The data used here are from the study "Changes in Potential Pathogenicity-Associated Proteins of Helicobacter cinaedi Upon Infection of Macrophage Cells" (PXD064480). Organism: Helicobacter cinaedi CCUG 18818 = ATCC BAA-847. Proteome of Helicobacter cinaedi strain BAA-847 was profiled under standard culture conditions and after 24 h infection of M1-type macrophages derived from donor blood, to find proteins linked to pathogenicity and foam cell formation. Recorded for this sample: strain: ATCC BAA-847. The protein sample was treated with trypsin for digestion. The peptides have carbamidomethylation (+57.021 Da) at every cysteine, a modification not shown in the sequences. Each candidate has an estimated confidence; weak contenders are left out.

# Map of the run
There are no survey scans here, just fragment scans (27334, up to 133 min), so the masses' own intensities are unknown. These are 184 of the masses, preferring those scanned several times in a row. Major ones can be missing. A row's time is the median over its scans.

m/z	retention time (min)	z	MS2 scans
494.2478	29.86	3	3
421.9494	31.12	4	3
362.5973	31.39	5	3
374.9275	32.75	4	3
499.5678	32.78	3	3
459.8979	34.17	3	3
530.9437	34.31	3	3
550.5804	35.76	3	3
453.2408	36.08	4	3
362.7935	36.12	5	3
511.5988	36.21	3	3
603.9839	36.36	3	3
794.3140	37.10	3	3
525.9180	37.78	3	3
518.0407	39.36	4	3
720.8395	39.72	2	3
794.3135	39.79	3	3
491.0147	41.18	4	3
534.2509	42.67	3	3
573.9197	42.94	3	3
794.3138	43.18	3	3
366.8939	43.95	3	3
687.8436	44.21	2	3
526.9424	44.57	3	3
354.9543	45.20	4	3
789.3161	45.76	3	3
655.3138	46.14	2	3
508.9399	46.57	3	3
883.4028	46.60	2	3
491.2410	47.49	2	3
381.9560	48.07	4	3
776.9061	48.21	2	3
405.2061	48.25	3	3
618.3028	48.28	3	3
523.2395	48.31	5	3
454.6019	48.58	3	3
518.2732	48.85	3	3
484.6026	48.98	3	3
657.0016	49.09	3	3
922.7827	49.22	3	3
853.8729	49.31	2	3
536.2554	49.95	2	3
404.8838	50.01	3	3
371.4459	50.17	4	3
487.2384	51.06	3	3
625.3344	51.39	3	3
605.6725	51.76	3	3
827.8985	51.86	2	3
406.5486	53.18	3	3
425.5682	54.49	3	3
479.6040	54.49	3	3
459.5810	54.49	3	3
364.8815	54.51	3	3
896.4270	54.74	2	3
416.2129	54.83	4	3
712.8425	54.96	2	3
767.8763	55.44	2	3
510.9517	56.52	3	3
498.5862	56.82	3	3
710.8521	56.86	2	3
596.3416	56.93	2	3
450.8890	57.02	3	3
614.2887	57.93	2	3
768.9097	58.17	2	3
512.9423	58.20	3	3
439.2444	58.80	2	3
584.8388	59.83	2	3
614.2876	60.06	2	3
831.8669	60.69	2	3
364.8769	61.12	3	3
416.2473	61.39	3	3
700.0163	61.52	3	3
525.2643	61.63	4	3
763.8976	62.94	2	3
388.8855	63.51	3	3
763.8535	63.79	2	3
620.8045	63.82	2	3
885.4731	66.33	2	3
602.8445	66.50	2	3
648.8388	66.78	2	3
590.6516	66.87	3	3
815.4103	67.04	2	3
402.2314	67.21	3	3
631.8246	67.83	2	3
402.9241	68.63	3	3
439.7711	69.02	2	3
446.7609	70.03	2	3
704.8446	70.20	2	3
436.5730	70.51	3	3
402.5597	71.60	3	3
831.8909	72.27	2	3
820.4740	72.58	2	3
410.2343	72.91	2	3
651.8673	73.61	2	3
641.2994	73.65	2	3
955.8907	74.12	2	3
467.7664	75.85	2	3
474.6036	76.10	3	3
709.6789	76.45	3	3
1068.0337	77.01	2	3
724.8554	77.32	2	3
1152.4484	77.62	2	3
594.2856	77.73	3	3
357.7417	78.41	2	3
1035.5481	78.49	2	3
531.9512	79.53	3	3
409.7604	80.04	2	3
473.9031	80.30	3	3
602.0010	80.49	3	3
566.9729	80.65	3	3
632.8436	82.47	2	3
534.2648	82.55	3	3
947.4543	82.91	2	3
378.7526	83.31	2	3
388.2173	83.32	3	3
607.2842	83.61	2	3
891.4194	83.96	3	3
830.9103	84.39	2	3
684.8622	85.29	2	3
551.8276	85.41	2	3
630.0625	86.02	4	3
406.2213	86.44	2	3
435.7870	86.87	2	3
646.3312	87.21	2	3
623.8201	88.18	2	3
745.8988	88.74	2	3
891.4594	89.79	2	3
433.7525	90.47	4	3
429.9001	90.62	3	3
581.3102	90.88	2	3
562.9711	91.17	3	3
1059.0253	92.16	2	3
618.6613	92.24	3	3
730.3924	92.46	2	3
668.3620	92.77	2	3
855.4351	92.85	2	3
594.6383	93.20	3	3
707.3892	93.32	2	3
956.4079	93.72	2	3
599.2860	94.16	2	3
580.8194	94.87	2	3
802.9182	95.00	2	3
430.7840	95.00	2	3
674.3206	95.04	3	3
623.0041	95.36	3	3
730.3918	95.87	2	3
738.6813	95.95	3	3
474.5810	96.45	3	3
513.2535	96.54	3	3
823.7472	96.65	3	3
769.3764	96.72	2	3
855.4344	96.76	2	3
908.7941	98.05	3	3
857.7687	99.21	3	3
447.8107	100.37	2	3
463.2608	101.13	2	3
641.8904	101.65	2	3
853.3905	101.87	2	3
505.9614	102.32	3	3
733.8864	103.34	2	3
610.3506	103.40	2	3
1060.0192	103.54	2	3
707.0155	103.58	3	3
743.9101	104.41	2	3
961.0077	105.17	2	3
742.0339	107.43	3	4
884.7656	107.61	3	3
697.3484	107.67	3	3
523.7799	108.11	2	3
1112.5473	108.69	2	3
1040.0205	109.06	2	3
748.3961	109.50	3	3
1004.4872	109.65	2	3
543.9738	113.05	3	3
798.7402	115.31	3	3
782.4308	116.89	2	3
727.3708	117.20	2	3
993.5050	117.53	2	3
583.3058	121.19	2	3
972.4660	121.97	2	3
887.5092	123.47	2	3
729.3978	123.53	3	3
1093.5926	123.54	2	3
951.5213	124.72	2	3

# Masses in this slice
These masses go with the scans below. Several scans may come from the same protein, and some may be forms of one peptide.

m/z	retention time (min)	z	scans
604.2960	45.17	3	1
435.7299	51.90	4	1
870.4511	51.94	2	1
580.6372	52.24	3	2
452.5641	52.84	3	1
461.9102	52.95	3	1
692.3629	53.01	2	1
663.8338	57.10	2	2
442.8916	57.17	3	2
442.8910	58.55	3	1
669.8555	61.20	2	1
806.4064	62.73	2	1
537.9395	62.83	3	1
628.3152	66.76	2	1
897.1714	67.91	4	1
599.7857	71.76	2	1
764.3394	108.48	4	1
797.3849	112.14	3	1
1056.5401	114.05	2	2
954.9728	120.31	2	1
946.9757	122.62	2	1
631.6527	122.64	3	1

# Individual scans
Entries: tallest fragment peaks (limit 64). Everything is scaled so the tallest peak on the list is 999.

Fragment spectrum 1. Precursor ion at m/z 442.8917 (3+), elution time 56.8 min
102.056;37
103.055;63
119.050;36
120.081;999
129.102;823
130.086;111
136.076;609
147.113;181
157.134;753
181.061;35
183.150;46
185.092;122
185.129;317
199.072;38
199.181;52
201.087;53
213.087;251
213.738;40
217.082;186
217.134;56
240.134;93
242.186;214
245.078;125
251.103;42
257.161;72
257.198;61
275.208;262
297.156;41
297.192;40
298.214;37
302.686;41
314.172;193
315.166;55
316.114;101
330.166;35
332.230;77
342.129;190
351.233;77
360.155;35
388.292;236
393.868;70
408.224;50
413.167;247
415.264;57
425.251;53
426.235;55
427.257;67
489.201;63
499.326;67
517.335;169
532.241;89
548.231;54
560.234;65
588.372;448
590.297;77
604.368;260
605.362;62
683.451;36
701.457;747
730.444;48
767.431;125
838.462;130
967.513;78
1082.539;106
Assignment: FPDEAYSELKK
Conf.: 99%
Source protein: Acyl-CoA dehydrogenase (HCBAA847_0506, A0AAI8QGJ6)
Interpreted peaks:
147.113,y1
275.208,y2
388.292,y3
517.335,y4
604.368,y5
302.686,y5^2+
767.431,y6
838.462,y7
967.513,y8
1082.539,y9
590.297,y10^2+
393.868,y10^3+
360.155,b3
489.201,b4
560.234,b5
129.102,y1-H2O
130.086,y1-NH3
257.198,y2-H2O
499.326,y4-H2O
217.134,a2
532.241,a5
316.114,internal DEA
330.166,internal SEL
342.129,internal PDE
413.167,internal PDEA
102.056,imm E
120.081,imm F
136.076,imm Y

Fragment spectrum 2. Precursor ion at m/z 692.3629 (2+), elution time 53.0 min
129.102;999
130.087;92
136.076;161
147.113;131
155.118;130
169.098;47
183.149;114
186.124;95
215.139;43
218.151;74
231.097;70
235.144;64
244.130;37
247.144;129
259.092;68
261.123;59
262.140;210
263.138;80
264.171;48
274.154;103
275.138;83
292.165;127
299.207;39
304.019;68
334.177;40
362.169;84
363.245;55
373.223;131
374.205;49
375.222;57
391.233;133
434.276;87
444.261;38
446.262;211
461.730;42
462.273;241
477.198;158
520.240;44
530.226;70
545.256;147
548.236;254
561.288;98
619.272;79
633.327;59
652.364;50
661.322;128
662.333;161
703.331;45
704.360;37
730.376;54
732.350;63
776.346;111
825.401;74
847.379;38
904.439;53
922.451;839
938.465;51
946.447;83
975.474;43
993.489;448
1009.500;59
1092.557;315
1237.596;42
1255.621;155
Assignment: KYVAPYTDAIDK
Conf.: 99%
Source protein: Acyl-CoA dehydrogenase (HCBAA847_0506, A0AAI8QGJ6)
Interpreted peaks:
147.113,y1
262.140,y2
375.222,y3
446.262,y4
561.288,y5
662.333,y6
825.401,y7
922.451,y8
461.730,y8^2+
993.489,y9
1092.557,y10
1255.621,y11
292.165,b2
391.233,b3
462.273,b4
938.465,b8
1009.500,b9
129.102,y1-H2O
130.087,y1-NH3
244.130,y2-H2O
904.439,y8-H2O
975.474,y9-H2O
274.154,b2-H2O
275.138,b2-NH3
373.223,b3-H2O
374.205,b3-NH3
444.261,b4-H2O
264.171,a2
434.276,a4
169.098,internal AP
235.144,internal YV-CO
261.123,internal PY
263.138,internal YV
334.177,internal YVA
362.169,internal PYT
477.198,internal PYTD
548.236,internal PYTDA
661.322,internal PYTDAI
136.076,imm Y

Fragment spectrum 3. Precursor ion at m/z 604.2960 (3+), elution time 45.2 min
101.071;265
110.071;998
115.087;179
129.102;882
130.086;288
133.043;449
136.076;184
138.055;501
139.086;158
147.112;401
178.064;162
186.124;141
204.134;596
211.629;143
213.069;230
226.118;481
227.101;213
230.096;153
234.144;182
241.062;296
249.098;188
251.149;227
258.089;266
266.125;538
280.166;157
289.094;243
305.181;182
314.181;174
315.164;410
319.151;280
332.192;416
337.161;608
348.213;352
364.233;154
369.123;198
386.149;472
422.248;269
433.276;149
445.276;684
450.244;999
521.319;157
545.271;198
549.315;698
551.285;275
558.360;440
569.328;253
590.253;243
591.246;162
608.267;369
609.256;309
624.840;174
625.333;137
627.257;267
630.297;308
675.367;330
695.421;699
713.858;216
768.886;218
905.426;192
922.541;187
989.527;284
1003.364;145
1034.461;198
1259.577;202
Assignment: CPQCQSQNIHIIQGK
Conf.: 99%
Source protein: Hydrogenase maturation factor HypA (hypA, A0AAI8QHT8)
Interpreted peaks:
147.112,y1
204.134,y2
332.192,y3
445.276,y4
558.360,y5
695.421,y6
348.213,y6^2+
922.541,y8
569.328,y10^2+
258.089,b2
386.149,b3
1003.364,b8
627.257,b10^2+
129.102,y1-H2O
130.086,y1-NH3
186.124,y2-H2O
314.181,y3-H2O
315.164,y3-NH3
624.840,y11-NH3^2+
768.886,y13-NH3^2+
369.123,b3-NH3
133.043,a1
230.096,a2
364.233,internal IHI
101.071,imm Q
110.071,imm H

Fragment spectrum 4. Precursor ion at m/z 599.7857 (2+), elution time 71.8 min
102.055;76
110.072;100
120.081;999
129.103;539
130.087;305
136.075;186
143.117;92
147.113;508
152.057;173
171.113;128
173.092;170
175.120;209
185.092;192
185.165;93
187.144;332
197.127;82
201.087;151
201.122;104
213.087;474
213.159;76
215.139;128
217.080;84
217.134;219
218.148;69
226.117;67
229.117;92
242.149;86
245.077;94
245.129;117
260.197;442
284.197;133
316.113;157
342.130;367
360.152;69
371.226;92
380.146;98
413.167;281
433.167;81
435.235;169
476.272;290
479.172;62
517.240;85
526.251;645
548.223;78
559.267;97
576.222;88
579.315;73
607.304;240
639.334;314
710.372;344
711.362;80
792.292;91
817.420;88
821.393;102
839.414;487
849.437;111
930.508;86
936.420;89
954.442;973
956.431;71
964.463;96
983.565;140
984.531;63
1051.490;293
Against scan 1, the neutral mass is about 128.10 Da lighter. The peaks in common include that scan's b3 and y1. Shifted by that mass: scan 1's y3 to 260.197 (y2 here), y5 to 476.272 (y4 here), y6 to 639.334 (y5 here), y7 to 710.372 (y6 here), y8 to 839.414 (y7 here).
Assignment: FPDEAYSELK
Conf.: 99%
Source protein: Acyl-CoA dehydrogenase (HCBAA847_0506, A0AAI8QGJ6)
Interpreted peaks:
147.113,y1
260.197,y2
476.272,y4
639.334,y5
710.372,y6
839.414,y7
954.442,y8
1051.490,y9
526.251,y9^2+
245.129,b2
360.152,b3
129.103,y1-H2O
130.087,y1-NH3
371.226,y3-H2O
517.240,y9-H2O^2+
217.134,a2
173.092,internal EA-CO
185.092,internal PD-CO
201.087,internal EA
213.087,internal PD
217.080,internal SE
245.077,internal DE
316.113,internal DEA
342.130,internal PDE
380.146,internal YSE
413.167,internal PDEA
102.055,imm E
120.081,imm F
136.075,imm Y

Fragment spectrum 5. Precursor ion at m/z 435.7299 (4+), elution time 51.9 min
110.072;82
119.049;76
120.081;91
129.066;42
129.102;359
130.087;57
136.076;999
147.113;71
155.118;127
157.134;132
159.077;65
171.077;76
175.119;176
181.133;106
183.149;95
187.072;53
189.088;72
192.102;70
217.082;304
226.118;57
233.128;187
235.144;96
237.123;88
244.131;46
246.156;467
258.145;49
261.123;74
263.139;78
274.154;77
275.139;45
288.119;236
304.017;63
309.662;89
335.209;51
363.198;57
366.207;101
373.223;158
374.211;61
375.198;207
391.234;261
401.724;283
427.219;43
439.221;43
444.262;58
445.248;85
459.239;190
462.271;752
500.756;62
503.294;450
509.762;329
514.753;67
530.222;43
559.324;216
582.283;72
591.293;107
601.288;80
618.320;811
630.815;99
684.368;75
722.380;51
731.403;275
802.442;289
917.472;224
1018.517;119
Compared with scan 2, this peptide measures about 356.18 Da heavier. Shared peaks include that scan's b3 and b4. Moved by the same mass: scan 2's y1 to 503.294 (y4 here), y2 to 618.320 (y5 here), y3 to 731.403 (y6 here), y4 to 802.442 (y7 here), y5 to 917.472 (y8 here).
Assignment: KYVAPYTDAIDKEAR
Conf.: 99%
Source protein: Acyl-CoA dehydrogenase (HCBAA847_0506, A0AAI8QGJ6)
Interpreted peaks:
175.119,y1
246.156,y2
375.198,y3
503.294,y4
618.320,y5
309.662,y5^2+
731.403,y6
366.207,y6^2+
802.442,y7
401.724,y7^2+
917.472,y8
459.239,y8^2+
1018.517,y9
509.762,y9^2+
591.293,y10^2+
391.234,b3
462.271,b4
559.324,b5
722.380,b6
500.756,y9-H2O^2+
582.283,y10-H2O^2+
630.815,y11-H2O^2+
274.154,b2-H2O
275.139,b2-NH3
373.223,b3-H2O
374.211,b3-NH3
444.262,b4-H2O
445.248,b4-NH3
159.077,internal DA-CO
187.072,internal DA
189.088,internal TD-CO
217.082,internal TD
233.128,internal PY-CO
235.144,internal YV-CO
244.131,internal DK
258.145,internal KE
261.123,internal PY
263.139,internal YV
288.119,internal TDA
136.076,imm Y

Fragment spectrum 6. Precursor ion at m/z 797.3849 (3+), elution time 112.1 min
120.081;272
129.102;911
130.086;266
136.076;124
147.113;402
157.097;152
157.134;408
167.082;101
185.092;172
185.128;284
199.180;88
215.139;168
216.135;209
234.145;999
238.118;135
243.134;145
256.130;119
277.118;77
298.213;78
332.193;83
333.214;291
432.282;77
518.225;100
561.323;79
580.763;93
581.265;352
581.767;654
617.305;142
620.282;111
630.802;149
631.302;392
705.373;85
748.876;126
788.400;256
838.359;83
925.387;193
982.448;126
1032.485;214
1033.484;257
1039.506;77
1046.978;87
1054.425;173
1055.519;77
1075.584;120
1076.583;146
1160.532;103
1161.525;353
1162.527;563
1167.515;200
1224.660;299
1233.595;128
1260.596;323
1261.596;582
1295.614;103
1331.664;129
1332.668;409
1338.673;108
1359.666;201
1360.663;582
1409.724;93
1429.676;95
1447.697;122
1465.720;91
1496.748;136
Assignment: ALIESAFESFKLESSMCQNAK
Conf.: 99%
Source protein: Hydrogenase maturation factor HypA (hypA, A0AAI8QHT8)
Interpreted peaks:
147.113,y1
332.193,y3
620.282,y5
838.359,y7
925.387,y8
1054.425,y9
1167.515,y10
1295.614,y11
982.448,y17^2+
1046.978,y18^2+
185.128,b2
298.213,b3
129.102,y1-H2O
130.086,y1-NH3
157.134,a2
120.081,imm F

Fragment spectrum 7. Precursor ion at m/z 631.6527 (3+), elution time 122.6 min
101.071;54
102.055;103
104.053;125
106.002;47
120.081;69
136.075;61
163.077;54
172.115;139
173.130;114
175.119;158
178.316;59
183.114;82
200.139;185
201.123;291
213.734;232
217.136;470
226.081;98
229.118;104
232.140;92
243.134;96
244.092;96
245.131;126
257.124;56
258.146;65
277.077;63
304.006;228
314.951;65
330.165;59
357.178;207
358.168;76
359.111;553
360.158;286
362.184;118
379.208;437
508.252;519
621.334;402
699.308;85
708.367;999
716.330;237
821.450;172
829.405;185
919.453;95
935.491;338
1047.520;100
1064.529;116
Assignment: MLDLENIENLSLEFGR
Conf.: 99%
Source protein: Acyl-CoA dehydrogenase (HCBAA847_0506, A0AAI8QGJ6)
Interpreted peaks:
175.119,y1
232.140,y2
379.208,y3
508.252,y4
621.334,y5
708.367,y6
821.450,y7
935.491,y8
1064.529,y9
245.131,b2
360.158,b3
716.330,b6
829.405,b7
362.184,y3-NH3
1047.520,y9-NH3
699.308,b6-NH3
217.136,a2
173.130,internal LS-CO
183.114,internal LS-H2O
201.123,internal LS
226.081,internal EN-H2O
229.118,internal LD
243.134,internal LE
244.092,internal EN
330.165,internal SLE
357.178,internal LEN
102.055,imm E
104.053,imm M
120.081,imm F

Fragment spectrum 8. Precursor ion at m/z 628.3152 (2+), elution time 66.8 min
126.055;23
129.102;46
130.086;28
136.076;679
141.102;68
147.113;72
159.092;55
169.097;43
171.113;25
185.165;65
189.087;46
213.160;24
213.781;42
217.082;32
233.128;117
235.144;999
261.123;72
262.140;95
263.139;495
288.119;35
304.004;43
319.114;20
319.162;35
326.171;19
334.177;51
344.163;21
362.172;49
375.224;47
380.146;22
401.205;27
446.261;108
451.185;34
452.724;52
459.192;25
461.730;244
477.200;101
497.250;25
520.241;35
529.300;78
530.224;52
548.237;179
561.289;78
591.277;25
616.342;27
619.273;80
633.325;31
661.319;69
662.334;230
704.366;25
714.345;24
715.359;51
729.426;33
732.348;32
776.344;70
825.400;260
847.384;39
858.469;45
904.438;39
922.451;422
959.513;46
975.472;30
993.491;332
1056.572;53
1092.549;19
Relative to scan 2, this peptide measures about 128.10 Da lighter. Shared peaks include scan 2's y4, y5, y6, y7, y8, y8^2+, y9 and y10. Shifted by that mass: that scan's b3 to 263.139 (b2 here), b4 to 334.177 (b3 here).
Assignment: YVAPYTDAIDK
Conf.: 99%
Source protein: Acyl-CoA dehydrogenase (HCBAA847_0506, A0AAI8QGJ6)
Interpreted peaks:
147.113,y1
262.140,y2
375.224,y3
446.261,y4
561.289,y5
662.334,y6
825.400,y7
922.451,y8
461.730,y8^2+
993.491,y9
497.250,y9^2+
1092.549,y10
263.139,b2
334.177,b3
129.102,y1-H2O
130.086,y1-NH3
904.438,y8-H2O
452.724,y8-H2O^2+
975.472,y9-H2O
235.144,a2
141.102,internal AP-CO
169.097,internal AP
171.113,internal VA
189.087,internal TD-CO
217.082,internal TD
233.128,internal PY-CO
261.123,internal PY
288.119,internal TDA
344.163,internal PYT-H2O
362.172,internal PYT
380.146,internal YTD
401.205,internal TDAI
451.185,internal YTDA
477.200,internal PYTD
548.237,internal PYTDA
661.319,internal PYTDAI
136.076,imm Y

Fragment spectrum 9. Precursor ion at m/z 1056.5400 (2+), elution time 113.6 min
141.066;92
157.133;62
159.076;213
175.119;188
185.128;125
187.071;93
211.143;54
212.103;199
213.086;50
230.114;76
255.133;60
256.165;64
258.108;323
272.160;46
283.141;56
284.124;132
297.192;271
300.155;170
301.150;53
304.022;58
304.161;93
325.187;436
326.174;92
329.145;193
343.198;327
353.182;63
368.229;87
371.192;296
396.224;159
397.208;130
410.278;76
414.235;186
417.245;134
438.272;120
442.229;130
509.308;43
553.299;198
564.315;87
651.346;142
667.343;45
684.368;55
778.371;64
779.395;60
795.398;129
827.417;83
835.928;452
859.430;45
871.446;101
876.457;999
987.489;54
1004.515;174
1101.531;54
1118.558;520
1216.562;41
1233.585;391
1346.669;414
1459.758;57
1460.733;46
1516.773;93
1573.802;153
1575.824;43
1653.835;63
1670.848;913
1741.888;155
Assignment: unassigned

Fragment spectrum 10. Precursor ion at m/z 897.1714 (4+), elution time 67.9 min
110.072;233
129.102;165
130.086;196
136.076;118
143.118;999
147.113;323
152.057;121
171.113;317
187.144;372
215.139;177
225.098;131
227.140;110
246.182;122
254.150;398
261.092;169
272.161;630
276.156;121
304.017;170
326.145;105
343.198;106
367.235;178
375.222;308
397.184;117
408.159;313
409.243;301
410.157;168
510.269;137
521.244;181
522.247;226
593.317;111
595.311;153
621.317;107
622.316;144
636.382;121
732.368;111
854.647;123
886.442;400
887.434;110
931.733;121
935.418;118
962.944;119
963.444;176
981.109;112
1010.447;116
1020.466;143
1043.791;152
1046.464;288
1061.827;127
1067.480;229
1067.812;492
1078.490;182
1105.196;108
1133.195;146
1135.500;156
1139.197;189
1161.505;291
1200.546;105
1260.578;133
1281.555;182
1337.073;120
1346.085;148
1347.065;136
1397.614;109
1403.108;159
Assignment: no peptide assigned

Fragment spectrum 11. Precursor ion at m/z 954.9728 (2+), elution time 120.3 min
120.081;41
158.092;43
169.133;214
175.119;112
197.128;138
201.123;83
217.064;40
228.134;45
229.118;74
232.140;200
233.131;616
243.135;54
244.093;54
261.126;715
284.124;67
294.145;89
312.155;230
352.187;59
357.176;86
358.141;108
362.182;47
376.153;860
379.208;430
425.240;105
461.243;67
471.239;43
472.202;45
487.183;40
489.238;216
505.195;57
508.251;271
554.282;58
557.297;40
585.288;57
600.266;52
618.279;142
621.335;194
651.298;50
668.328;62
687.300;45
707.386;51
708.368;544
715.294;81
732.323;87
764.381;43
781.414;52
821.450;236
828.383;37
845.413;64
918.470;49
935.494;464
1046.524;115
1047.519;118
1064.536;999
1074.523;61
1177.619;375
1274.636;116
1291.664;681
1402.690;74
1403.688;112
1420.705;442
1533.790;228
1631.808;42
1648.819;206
Relative to scan 7, the neutral mass is about 15.99 Da heavier. Recurring here: that scan's y2, y3, y4, y5, y6, y7, y8 and y9. Shifted by that mass: that scan's b2 to 261.126, b3 to 376.153, b6 to 732.323, b7 to 845.413.
Assignment: M[Oxidation]LDLENIENLSLEFGR
Conf.: 99%
Source protein: Acyl-CoA dehydrogenase (HCBAA847_0506, A0AAI8QGJ6)
Interpreted peaks:
175.119,y1
232.140,y2
379.208,y3
508.251,y4
621.335,y5
708.368,y6
821.450,y7
935.494,y8
1064.536,y9
1177.619,y10
1291.664,y11
1420.705,y12
1533.790,y13
1648.819,y14
261.126,b2
376.153,b3
489.238,b4
618.279,b5
732.323,b6
845.413,b7
158.092,y1-NH3
362.182,y3-NH3
918.470,y8-NH3
1046.524,y9-H2O
1047.519,y9-NH3
1274.636,y11-NH3
1402.690,y12-H2O
1403.688,y12-NH3
197.128,b2-CH4SO
312.155,b3-CH4SO
358.141,b3-H2O
425.240,b4-CH4SO
554.282,b5-CH4SO
600.266,b5-H2O
668.328,b6-CH4SO
715.294,b6-NH3
781.414,b7-CH4SO
828.383,b7-NH3
233.131,a2
461.243,a4
201.123,internal LS
228.134,internal NI
229.118,internal LD
243.135,internal LE
244.093,internal EN
357.176,internal LEN
472.202,internal DLEN
120.081,imm F

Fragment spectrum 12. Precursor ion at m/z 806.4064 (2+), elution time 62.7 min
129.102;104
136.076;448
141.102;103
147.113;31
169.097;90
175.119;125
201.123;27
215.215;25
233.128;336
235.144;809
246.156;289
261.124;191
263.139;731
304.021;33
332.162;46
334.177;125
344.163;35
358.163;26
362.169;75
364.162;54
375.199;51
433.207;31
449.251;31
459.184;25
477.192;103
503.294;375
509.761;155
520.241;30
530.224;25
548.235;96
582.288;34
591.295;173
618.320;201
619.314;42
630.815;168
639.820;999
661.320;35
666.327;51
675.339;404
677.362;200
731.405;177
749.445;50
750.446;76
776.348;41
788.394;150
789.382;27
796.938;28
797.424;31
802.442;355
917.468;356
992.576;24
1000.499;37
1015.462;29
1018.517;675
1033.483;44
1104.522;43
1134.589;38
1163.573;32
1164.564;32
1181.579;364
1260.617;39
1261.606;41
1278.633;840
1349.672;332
Relative to scan 5, the neutral mass is about 128.09 Da lighter. The peaks in common include that scan's y4, y5, y6, y7, y8, y9, y9^2+ and y10^2+. Moved by the same mass: that scan's b3 to 263.139 (b2 here), b4 to 334.177 (b3 here).
Assignment: YVAPYTDAIDKEAR
Conf.: 99%
Source protein: Acyl-CoA dehydrogenase (HCBAA847_0506, A0AAI8QGJ6)
Interpreted peaks:
175.119,y1
246.156,y2
375.199,y3
503.294,y4
618.320,y5
731.405,y6
802.442,y7
917.468,y8
1018.517,y9
509.761,y9^2+
1181.579,y10
591.295,y10^2+
1278.633,y11
639.820,y11^2+
1349.672,y12
675.339,y12^2+
263.139,b2
334.177,b3
619.314,b11^2+
1000.499,y9-H2O
1163.573,y10-H2O
1164.564,y10-NH3
582.288,y10-H2O^2+
1260.617,y11-H2O
1261.606,y11-NH3
630.815,y11-H2O^2+
666.327,y12-H2O^2+
235.144,a2
141.102,internal AP-CO
169.097,internal AP
233.128,internal PY-CO
261.124,internal PY
332.162,internal APY
344.163,internal PYT-H2O
362.169,internal PYT
433.207,internal APYT
548.235,internal PYTDA
661.320,internal PYTDAI
136.076,imm Y

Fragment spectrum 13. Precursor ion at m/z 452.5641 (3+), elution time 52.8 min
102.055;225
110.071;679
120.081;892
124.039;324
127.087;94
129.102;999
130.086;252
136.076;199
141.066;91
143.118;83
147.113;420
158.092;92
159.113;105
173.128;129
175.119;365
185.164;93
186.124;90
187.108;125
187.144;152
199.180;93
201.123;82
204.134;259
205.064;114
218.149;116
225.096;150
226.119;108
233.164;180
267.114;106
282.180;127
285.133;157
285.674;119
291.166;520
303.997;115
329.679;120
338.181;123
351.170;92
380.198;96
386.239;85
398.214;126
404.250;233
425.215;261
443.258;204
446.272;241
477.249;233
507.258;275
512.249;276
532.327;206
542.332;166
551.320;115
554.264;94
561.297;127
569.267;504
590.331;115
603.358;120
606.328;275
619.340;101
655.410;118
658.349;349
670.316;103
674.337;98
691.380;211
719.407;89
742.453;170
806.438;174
Assignment: no confident match

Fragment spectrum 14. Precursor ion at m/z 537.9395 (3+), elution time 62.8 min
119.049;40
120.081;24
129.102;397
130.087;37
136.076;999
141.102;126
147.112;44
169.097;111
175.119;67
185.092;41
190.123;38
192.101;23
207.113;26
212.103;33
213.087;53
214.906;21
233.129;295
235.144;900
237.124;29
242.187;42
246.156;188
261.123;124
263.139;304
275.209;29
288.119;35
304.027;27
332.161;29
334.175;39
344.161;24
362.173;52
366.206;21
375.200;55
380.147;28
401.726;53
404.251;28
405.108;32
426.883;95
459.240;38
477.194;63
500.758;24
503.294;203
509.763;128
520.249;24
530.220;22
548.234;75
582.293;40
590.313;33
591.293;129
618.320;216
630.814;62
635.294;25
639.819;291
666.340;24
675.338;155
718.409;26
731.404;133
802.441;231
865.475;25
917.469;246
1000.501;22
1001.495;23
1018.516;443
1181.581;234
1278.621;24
The same neutral mass as scan 12, in a different charge state and at about the same time. Recurring here: that scan's y8, y9, y9^2+, y10, y10^2+, y11, y11^2+ and y12^2+.
Assignment: YVAPYTDAIDKEAR
Conf.: 99%
Source protein: Acyl-CoA dehydrogenase (HCBAA847_0506, A0AAI8QGJ6)
Interpreted peaks:
175.119,y1
246.156,y2
375.200,y3
503.294,y4
618.320,y5
731.404,y6
366.206,y6^2+
802.441,y7
401.726,y7^2+
917.469,y8
459.240,y8^2+
1018.516,y9
509.763,y9^2+
1181.581,y10
591.293,y10^2+
1278.621,y11
639.819,y11^2+
426.883,y11^3+
675.338,y12^2+
263.139,b2
334.175,b3
1000.501,y9-H2O
1001.495,y9-NH3
500.758,y9-H2O^2+
582.293,y10-H2O^2+
630.814,y11-H2O^2+
235.144,a2
141.102,internal AP-CO
169.097,internal AP
233.129,internal PY-CO
261.123,internal PY
288.119,internal TDA
332.161,internal APY
344.161,internal PYT-H2O
362.173,internal PYT
380.147,internal YTD
477.194,internal PYTD
548.234,internal PYTDA
136.076,imm Y

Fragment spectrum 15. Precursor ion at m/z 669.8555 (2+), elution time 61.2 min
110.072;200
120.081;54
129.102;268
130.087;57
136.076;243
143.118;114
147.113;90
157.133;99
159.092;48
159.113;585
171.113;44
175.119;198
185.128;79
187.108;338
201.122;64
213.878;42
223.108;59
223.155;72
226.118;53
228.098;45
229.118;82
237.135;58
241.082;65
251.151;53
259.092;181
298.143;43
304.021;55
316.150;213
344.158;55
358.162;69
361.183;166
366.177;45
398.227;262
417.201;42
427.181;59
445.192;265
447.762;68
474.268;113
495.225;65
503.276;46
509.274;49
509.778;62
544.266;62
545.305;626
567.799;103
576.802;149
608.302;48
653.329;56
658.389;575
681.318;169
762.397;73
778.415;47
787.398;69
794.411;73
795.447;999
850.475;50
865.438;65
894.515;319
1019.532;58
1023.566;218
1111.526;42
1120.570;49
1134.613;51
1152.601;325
Assignment: SVEEVHIAIGER
Conf.: 99%
Source protein: Hydrogenase maturation factor HypA (hypA, A0AAI8QHT8)
Interpreted peaks:
175.119,y1
361.183,y3
474.268,y4
545.305,y5
658.389,y6
795.447,y7
398.227,y7^2+
894.515,y8
447.762,y8^2+
1023.566,y9
1152.601,y10
576.802,y10^2+
187.108,b2
316.150,b3
445.192,b4
544.266,b5
681.318,b6
794.411,b7
865.438,b8
344.158,y3-NH3
778.415,y7-NH3
503.276,y9-H2O^2+
567.799,y10-H2O^2+
298.143,b3-H2O
427.181,b4-H2O
509.274,b10-H2O^2+
159.113,a2
417.201,a4
653.329,a6
143.118,internal IG-CO
157.133,internal IA-CO
171.113,internal IG
185.128,internal IA
201.122,internal VE-CO
223.155,internal HI-CO
229.118,internal VE
237.135,internal VH
241.082,internal EE-H2O
251.151,internal HI
259.092,internal EE
358.162,internal VEE
366.177,internal EVH
110.072,imm H
509.778,b10-H2O^2+ M+1

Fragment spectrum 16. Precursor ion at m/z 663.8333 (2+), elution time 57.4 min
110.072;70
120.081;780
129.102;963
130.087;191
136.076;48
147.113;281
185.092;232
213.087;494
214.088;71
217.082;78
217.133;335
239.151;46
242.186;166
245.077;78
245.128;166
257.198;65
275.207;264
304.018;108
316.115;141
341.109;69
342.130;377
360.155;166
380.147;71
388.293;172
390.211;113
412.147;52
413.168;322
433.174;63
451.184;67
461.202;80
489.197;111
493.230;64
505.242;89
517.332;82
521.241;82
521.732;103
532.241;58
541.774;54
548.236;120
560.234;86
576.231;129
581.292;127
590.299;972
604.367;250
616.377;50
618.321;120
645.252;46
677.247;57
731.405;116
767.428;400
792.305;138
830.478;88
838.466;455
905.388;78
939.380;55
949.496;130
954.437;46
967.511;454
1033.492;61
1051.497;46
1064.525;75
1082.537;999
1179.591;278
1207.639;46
The same neutral mass as scan 1, in a different charge state. Recurring here: scan 1's y3, y4, y5, y6, y7, y8, y9 and y10^2+.
Assignment: FPDEAYSELKK
Conf.: 99%
Source protein: Acyl-CoA dehydrogenase (HCBAA847_0506, A0AAI8QGJ6)
Interpreted peaks:
147.113,y1
275.207,y2
388.293,y3
517.332,y4
604.367,y5
767.428,y6
838.466,y7
967.511,y8
1082.537,y9
541.774,y9^2+
1179.591,y10
590.299,y10^2+
245.128,b2
360.155,b3
489.197,b4
560.234,b5
939.380,b8
129.102,y1-H2O
130.087,y1-NH3
257.198,y2-H2O
949.496,y8-H2O
1064.525,y9-H2O
581.292,y10-H2O^2+
217.133,a2
461.202,a4
532.241,a5
185.092,internal PD-CO
213.087,internal PD
217.082,internal SE
242.186,internal LK
245.077,internal DE
316.115,internal DEA
342.130,internal PDE
380.147,internal YSE
413.168,internal PDEA
451.184,internal EAYS
493.230,internal YSEL
576.231,internal PDEAY
120.081,imm F
136.076,imm Y

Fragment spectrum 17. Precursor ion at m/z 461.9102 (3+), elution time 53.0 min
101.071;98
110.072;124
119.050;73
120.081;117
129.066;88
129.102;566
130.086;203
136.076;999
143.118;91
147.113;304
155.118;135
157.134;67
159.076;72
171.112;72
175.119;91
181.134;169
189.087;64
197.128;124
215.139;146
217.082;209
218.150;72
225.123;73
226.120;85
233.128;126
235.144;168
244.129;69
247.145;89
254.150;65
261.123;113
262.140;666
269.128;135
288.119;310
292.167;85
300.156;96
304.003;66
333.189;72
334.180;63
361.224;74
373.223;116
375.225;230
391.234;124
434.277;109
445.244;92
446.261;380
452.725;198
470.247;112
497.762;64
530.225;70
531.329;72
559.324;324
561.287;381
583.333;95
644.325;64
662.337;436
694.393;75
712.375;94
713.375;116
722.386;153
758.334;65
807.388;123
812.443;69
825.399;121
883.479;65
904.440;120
Same neutral mass as scan 2, in a different charge state and at about the same time. Recurring here: that scan's b3, y1, y2, y3, y4, y5, y6 and y7.
Assignment: KYVAPYTDAIDK
Conf.: 99%
Source protein: Acyl-CoA dehydrogenase (HCBAA847_0506, A0AAI8QGJ6)
Interpreted peaks:
147.113,y1
262.140,y2
375.225,y3
446.261,y4
561.287,y5
662.337,y6
825.399,y7
292.167,b2
391.234,b3
559.324,b5
722.386,b6
129.102,y1-H2O
130.086,y1-NH3
244.129,y2-H2O
644.325,y6-H2O
807.388,y7-H2O
904.440,y8-H2O
452.725,y8-H2O^2+
373.223,b3-H2O
445.244,b4-NH3
531.329,a5
694.393,a6
143.118,internal VA-CO
171.112,internal VA
189.087,internal TD-CO
217.082,internal TD
233.128,internal PY-CO
261.123,internal PY
288.119,internal TDA
300.156,internal DAI
136.076,imm Y

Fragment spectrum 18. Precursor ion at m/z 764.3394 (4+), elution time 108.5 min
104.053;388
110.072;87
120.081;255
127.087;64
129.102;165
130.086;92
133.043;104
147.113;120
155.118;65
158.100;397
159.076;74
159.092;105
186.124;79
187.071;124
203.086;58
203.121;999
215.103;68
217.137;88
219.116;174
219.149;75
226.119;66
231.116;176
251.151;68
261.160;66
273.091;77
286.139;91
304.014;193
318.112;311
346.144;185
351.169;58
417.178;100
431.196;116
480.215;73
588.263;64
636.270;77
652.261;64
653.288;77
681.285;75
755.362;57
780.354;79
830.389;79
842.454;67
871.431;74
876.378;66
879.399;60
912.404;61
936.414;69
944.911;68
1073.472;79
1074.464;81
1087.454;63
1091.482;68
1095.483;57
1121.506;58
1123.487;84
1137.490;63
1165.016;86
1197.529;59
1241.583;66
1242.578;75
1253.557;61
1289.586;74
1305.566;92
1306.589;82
Assignment: unidentified

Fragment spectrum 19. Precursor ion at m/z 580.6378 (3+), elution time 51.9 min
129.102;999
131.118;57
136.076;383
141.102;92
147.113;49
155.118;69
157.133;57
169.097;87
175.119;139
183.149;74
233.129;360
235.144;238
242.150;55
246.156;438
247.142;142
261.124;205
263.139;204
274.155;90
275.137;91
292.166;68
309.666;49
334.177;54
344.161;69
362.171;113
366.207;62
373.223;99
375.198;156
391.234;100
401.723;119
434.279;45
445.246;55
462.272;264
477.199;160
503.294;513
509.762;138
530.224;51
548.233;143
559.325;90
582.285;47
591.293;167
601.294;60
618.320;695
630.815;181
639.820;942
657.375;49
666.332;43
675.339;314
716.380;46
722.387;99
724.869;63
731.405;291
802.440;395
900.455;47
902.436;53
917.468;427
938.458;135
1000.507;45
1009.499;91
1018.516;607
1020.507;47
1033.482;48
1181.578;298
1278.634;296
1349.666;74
Same neutral mass as scan 5, in a different charge state and at about the same time. The peaks in common include that scan's y6, y6^2+, y7, y7^2+, y8, y9, y9^2+ and y10^2+.
Assignment: KYVAPYTDAIDKEAR
Conf.: 99%
Source protein: Acyl-CoA dehydrogenase (HCBAA847_0506, A0AAI8QGJ6)
Interpreted peaks:
175.119,y1
246.156,y2
375.198,y3
503.294,y4
618.320,y5
309.666,y5^2+
731.405,y6
366.207,y6^2+
802.440,y7
401.723,y7^2+
917.468,y8
1018.516,y9
509.762,y9^2+
1181.578,y10
591.293,y10^2+
1278.634,y11
639.820,y11^2+
1349.666,y12
675.339,y12^2+
724.869,y13^2+
292.166,b2
391.234,b3
462.272,b4
559.325,b5
722.387,b6
938.458,b8
1009.499,b9
601.294,y5-NH3
1000.507,y9-H2O
582.285,y10-H2O^2+
630.815,y11-H2O^2+
666.332,y12-H2O^2+
274.155,b2-H2O
275.137,b2-NH3
373.223,b3-H2O
445.246,b4-NH3
434.279,a4
141.102,internal AP-CO
169.097,internal AP
233.129,internal PY-CO
235.144,internal YV-CO
261.124,internal PY
263.139,internal YV
334.177,internal YVA
344.161,internal PYT-H2O
362.171,internal PYT
477.199,internal PYTD
548.233,internal PYTDA
136.076,imm Y

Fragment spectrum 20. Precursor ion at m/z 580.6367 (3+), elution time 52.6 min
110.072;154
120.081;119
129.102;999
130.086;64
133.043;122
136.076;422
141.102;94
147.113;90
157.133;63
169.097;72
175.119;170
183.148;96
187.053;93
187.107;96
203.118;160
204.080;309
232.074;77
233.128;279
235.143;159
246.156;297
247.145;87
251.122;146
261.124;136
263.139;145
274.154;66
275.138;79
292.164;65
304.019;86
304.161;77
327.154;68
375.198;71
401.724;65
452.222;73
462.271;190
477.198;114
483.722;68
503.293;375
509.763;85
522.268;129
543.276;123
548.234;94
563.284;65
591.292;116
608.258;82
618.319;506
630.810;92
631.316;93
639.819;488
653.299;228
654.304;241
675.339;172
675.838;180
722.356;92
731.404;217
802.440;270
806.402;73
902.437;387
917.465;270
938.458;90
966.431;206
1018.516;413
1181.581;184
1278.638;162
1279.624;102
Same neutral mass as scan 5, in a different charge state. Recurring here: scan 5's y5, y6, y7, y7^2+, y8, y9, y9^2+ and y10^2+.
Assignment: KYVAPYTDAIDKEAR
Conf.: 99%
Source protein: Acyl-CoA dehydrogenase (HCBAA847_0506, A0AAI8QGJ6)
Interpreted peaks:
175.119,y1
246.156,y2
375.198,y3
503.293,y4
618.319,y5
731.404,y6
802.440,y7
401.724,y7^2+
917.465,y8
1018.516,y9
509.763,y9^2+
1181.581,y10
591.292,y10^2+
1278.638,y11
639.819,y11^2+
675.339,y12^2+
806.402,y14^2+
292.164,b2
462.271,b4
938.458,b8
630.810,y11-H2O^2+
274.154,b2-H2O
275.138,b2-NH3
141.102,internal AP-CO
169.097,internal AP
233.128,internal PY-CO
235.143,internal YV-CO
261.124,internal PY
263.139,internal YV
477.198,internal PYTD
548.234,internal PYTDA
136.076,imm Y
631.316,y11-H2O^2+ M+1
675.838,y12^2+ M+1

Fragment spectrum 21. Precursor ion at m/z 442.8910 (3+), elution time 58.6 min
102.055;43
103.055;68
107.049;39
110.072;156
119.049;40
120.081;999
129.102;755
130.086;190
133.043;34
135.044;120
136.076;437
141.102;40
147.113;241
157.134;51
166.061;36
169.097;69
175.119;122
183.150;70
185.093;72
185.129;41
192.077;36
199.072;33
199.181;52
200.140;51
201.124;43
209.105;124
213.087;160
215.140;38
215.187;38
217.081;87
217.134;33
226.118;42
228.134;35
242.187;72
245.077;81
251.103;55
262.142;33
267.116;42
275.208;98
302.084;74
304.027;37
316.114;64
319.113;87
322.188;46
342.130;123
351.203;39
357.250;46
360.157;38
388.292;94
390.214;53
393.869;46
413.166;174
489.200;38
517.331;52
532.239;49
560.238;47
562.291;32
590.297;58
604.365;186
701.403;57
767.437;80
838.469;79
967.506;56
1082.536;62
Same neutral mass as scan 16, at another charge. The peaks in common include scan 16's y3, y4, y5, y6, y7, y8, y9 and y10^2+.
Assignment: FPDEAYSELKK
Conf.: 99%
Source protein: Acyl-CoA dehydrogenase (HCBAA847_0506, A0AAI8QGJ6)
Interpreted peaks:
147.113,y1
275.208,y2
388.292,y3
517.331,y4
604.365,y5
767.437,y6
838.469,y7
967.506,y8
1082.536,y9
590.297,y10^2+
393.869,y10^3+
360.157,b3
489.200,b4
560.238,b5
129.102,y1-H2O
130.086,y1-NH3
217.134,a2
532.239,a5
185.093,internal PD-CO
199.072,internal SE-H2O
213.087,internal PD
217.081,internal SE
242.187,internal LK
245.077,internal DE
251.103,internal YS
316.114,internal DEA
342.130,internal PDE
413.166,internal PDEA
102.055,imm E
120.081,imm F
136.076,imm Y

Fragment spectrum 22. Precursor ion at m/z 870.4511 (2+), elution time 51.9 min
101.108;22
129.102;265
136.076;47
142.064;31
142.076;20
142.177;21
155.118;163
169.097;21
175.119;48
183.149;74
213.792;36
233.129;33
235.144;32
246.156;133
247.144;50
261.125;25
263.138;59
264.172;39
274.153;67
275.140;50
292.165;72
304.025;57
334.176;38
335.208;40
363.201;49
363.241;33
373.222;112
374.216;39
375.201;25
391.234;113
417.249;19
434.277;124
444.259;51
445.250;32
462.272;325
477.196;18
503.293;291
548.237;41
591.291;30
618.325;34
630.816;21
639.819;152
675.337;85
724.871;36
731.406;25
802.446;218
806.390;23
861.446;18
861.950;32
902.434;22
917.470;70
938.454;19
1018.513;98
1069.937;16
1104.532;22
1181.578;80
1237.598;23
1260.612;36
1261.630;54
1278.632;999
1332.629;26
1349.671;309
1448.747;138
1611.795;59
The same neutral mass as scan 20, in a different charge state. Recurring here: that scan's y7, y8, y9, y10, y10^2+, y11, y11^2+ and y12^2+.
Assignment: KYVAPYTDAIDKEAR
Conf.: 99%
Source protein: Acyl-CoA dehydrogenase (HCBAA847_0506, A0AAI8QGJ6)
Interpreted peaks:
175.119,y1
246.156,y2
375.201,y3
503.293,y4
618.325,y5
731.406,y6
802.446,y7
917.470,y8
1018.513,y9
1181.578,y10
591.291,y10^2+
1278.632,y11
639.819,y11^2+
1349.671,y12
675.337,y12^2+
1448.747,y13
724.871,y13^2+
1611.795,y14
292.165,b2
391.234,b3
462.272,b4
938.454,b8
1237.598,b11
1260.612,y11-H2O
630.816,y11-H2O^2+
1332.629,y12-NH3
274.153,b2-H2O
275.140,b2-NH3
373.222,b3-H2O
444.259,b4-H2O
445.250,b4-NH3
101.108,a1
264.172,a2
363.241,a3
434.277,a4
861.446,parent-H2O^2+
861.950,parent-NH3^2+
169.097,internal AP
233.129,internal PY-CO
235.144,internal YV-CO
261.125,internal PY
263.138,internal YV
334.176,internal YVA
477.196,internal PYTD
548.237,internal PYTDA
136.076,imm Y

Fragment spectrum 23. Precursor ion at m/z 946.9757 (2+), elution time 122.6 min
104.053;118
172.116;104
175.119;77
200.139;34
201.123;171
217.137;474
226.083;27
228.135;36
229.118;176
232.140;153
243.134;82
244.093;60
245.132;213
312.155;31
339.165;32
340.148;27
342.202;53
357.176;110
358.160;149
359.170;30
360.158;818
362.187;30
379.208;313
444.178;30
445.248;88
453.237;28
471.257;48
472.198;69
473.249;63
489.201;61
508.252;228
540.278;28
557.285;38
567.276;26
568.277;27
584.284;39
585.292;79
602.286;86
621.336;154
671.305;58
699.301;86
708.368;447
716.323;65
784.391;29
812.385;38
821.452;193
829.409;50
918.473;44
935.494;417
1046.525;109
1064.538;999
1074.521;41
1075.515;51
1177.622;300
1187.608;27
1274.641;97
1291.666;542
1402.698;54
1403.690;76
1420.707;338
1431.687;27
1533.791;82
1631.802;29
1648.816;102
Same neutral mass as scan 7, in a different charge state and at about the same time. Recurring here: scan 7's y2, y3, y4, y5, y6, y7, y8 and y9.
Assignment: MLDLENIENLSLEFGR
Conf.: 99%
Source protein: Acyl-CoA dehydrogenase (HCBAA847_0506, A0AAI8QGJ6)
Interpreted peaks:
175.119,y1
232.140,y2
379.208,y3
508.252,y4
621.336,y5
708.368,y6
821.452,y7
935.494,y8
1064.538,y9
1177.622,y10
1291.666,y11
1420.707,y12
1533.791,y13
1648.816,y14
245.132,b2
360.158,b3
602.286,b5
716.323,b6
829.409,b7
918.473,y8-NH3
1046.525,y9-H2O
1274.641,y11-NH3
1402.698,y12-H2O
1403.690,y12-NH3
1631.802,y14-NH3
699.301,b6-NH3
812.385,b7-NH3
217.137,a2
200.139,internal NI-CO
201.123,internal LS
226.083,internal EN-H2O
228.135,internal NI
229.118,internal LD
243.134,internal LE
244.093,internal EN
339.165,internal LEN-H2O
340.148,internal DLE-H2O
342.202,internal LDL
357.176,internal LEN
358.160,internal DLE
104.053,imm M

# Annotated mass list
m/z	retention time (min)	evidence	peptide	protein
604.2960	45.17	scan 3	CPQCQSQNIHIIQGK	hypA
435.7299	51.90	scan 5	KYVAPYTDAIDKEAR	Acyl-CoA dehydrogenase (A0AAI8QGJ6)
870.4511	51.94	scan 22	KYVAPYTDAIDKEAR	Acyl-CoA dehydrogenase (A0AAI8QGJ6)
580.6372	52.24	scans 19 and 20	KYVAPYTDAIDKEAR	Acyl-CoA dehydrogenase (A0AAI8QGJ6)
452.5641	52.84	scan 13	unknown	-
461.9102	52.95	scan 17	KYVAPYTDAIDK	Acyl-CoA dehydrogenase (A0AAI8QGJ6)
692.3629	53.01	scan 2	KYVAPYTDAIDK	Acyl-CoA dehydrogenase (A0AAI8QGJ6)
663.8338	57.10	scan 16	FPDEAYSELKK	Acyl-CoA dehydrogenase (A0AAI8QGJ6)
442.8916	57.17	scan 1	FPDEAYSELKK	Acyl-CoA dehydrogenase (A0AAI8QGJ6)
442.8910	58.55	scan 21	FPDEAYSELKK	Acyl-CoA dehydrogenase (A0AAI8QGJ6)
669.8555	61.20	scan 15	SVEEVHIAIGER	hypA
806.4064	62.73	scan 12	YVAPYTDAIDKEAR	Acyl-CoA dehydrogenase (A0AAI8QGJ6)
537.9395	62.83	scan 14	YVAPYTDAIDKEAR	Acyl-CoA dehydrogenase (A0AAI8QGJ6)
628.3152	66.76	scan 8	YVAPYTDAIDK	Acyl-CoA dehydrogenase (A0AAI8QGJ6)
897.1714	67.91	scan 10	unknown	-
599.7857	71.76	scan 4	FPDEAYSELK	Acyl-CoA dehydrogenase (A0AAI8QGJ6)
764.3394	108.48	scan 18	unknown	-
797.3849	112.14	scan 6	ALIESAFESFKLESSMCQNAK	hypA
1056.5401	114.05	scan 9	unknown	-
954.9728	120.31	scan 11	M[Oxidation]LDLENIENLSLEFGR	Acyl-CoA dehydrogenase (A0AAI8QGJ6)
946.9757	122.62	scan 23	MLDLENIENLSLEFGR	Acyl-CoA dehydrogenase (A0AAI8QGJ6)
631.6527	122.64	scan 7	MLDLENIENLSLEFGR	Acyl-CoA dehydrogenase (A0AAI8QGJ6)

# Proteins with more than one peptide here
- Scans 1, 2, 4, 5, 7, 8, 11, 12, 14, 16, 17, 19, 20, 21, 22 and 23: 7 peptides of Acyl-CoA dehydrogenase (HCBAA847_0506, A0AAI8QGJ6). These scans cover residues 1-42 of its 377 residues.
- Scans 3, 6 and 15: 3 peptides of Hydrogenase maturation factor HypA (hypA, A0AAI8QHT8). These scans cover residues 25-36, 42-62 and 91-105 of its 118 residues.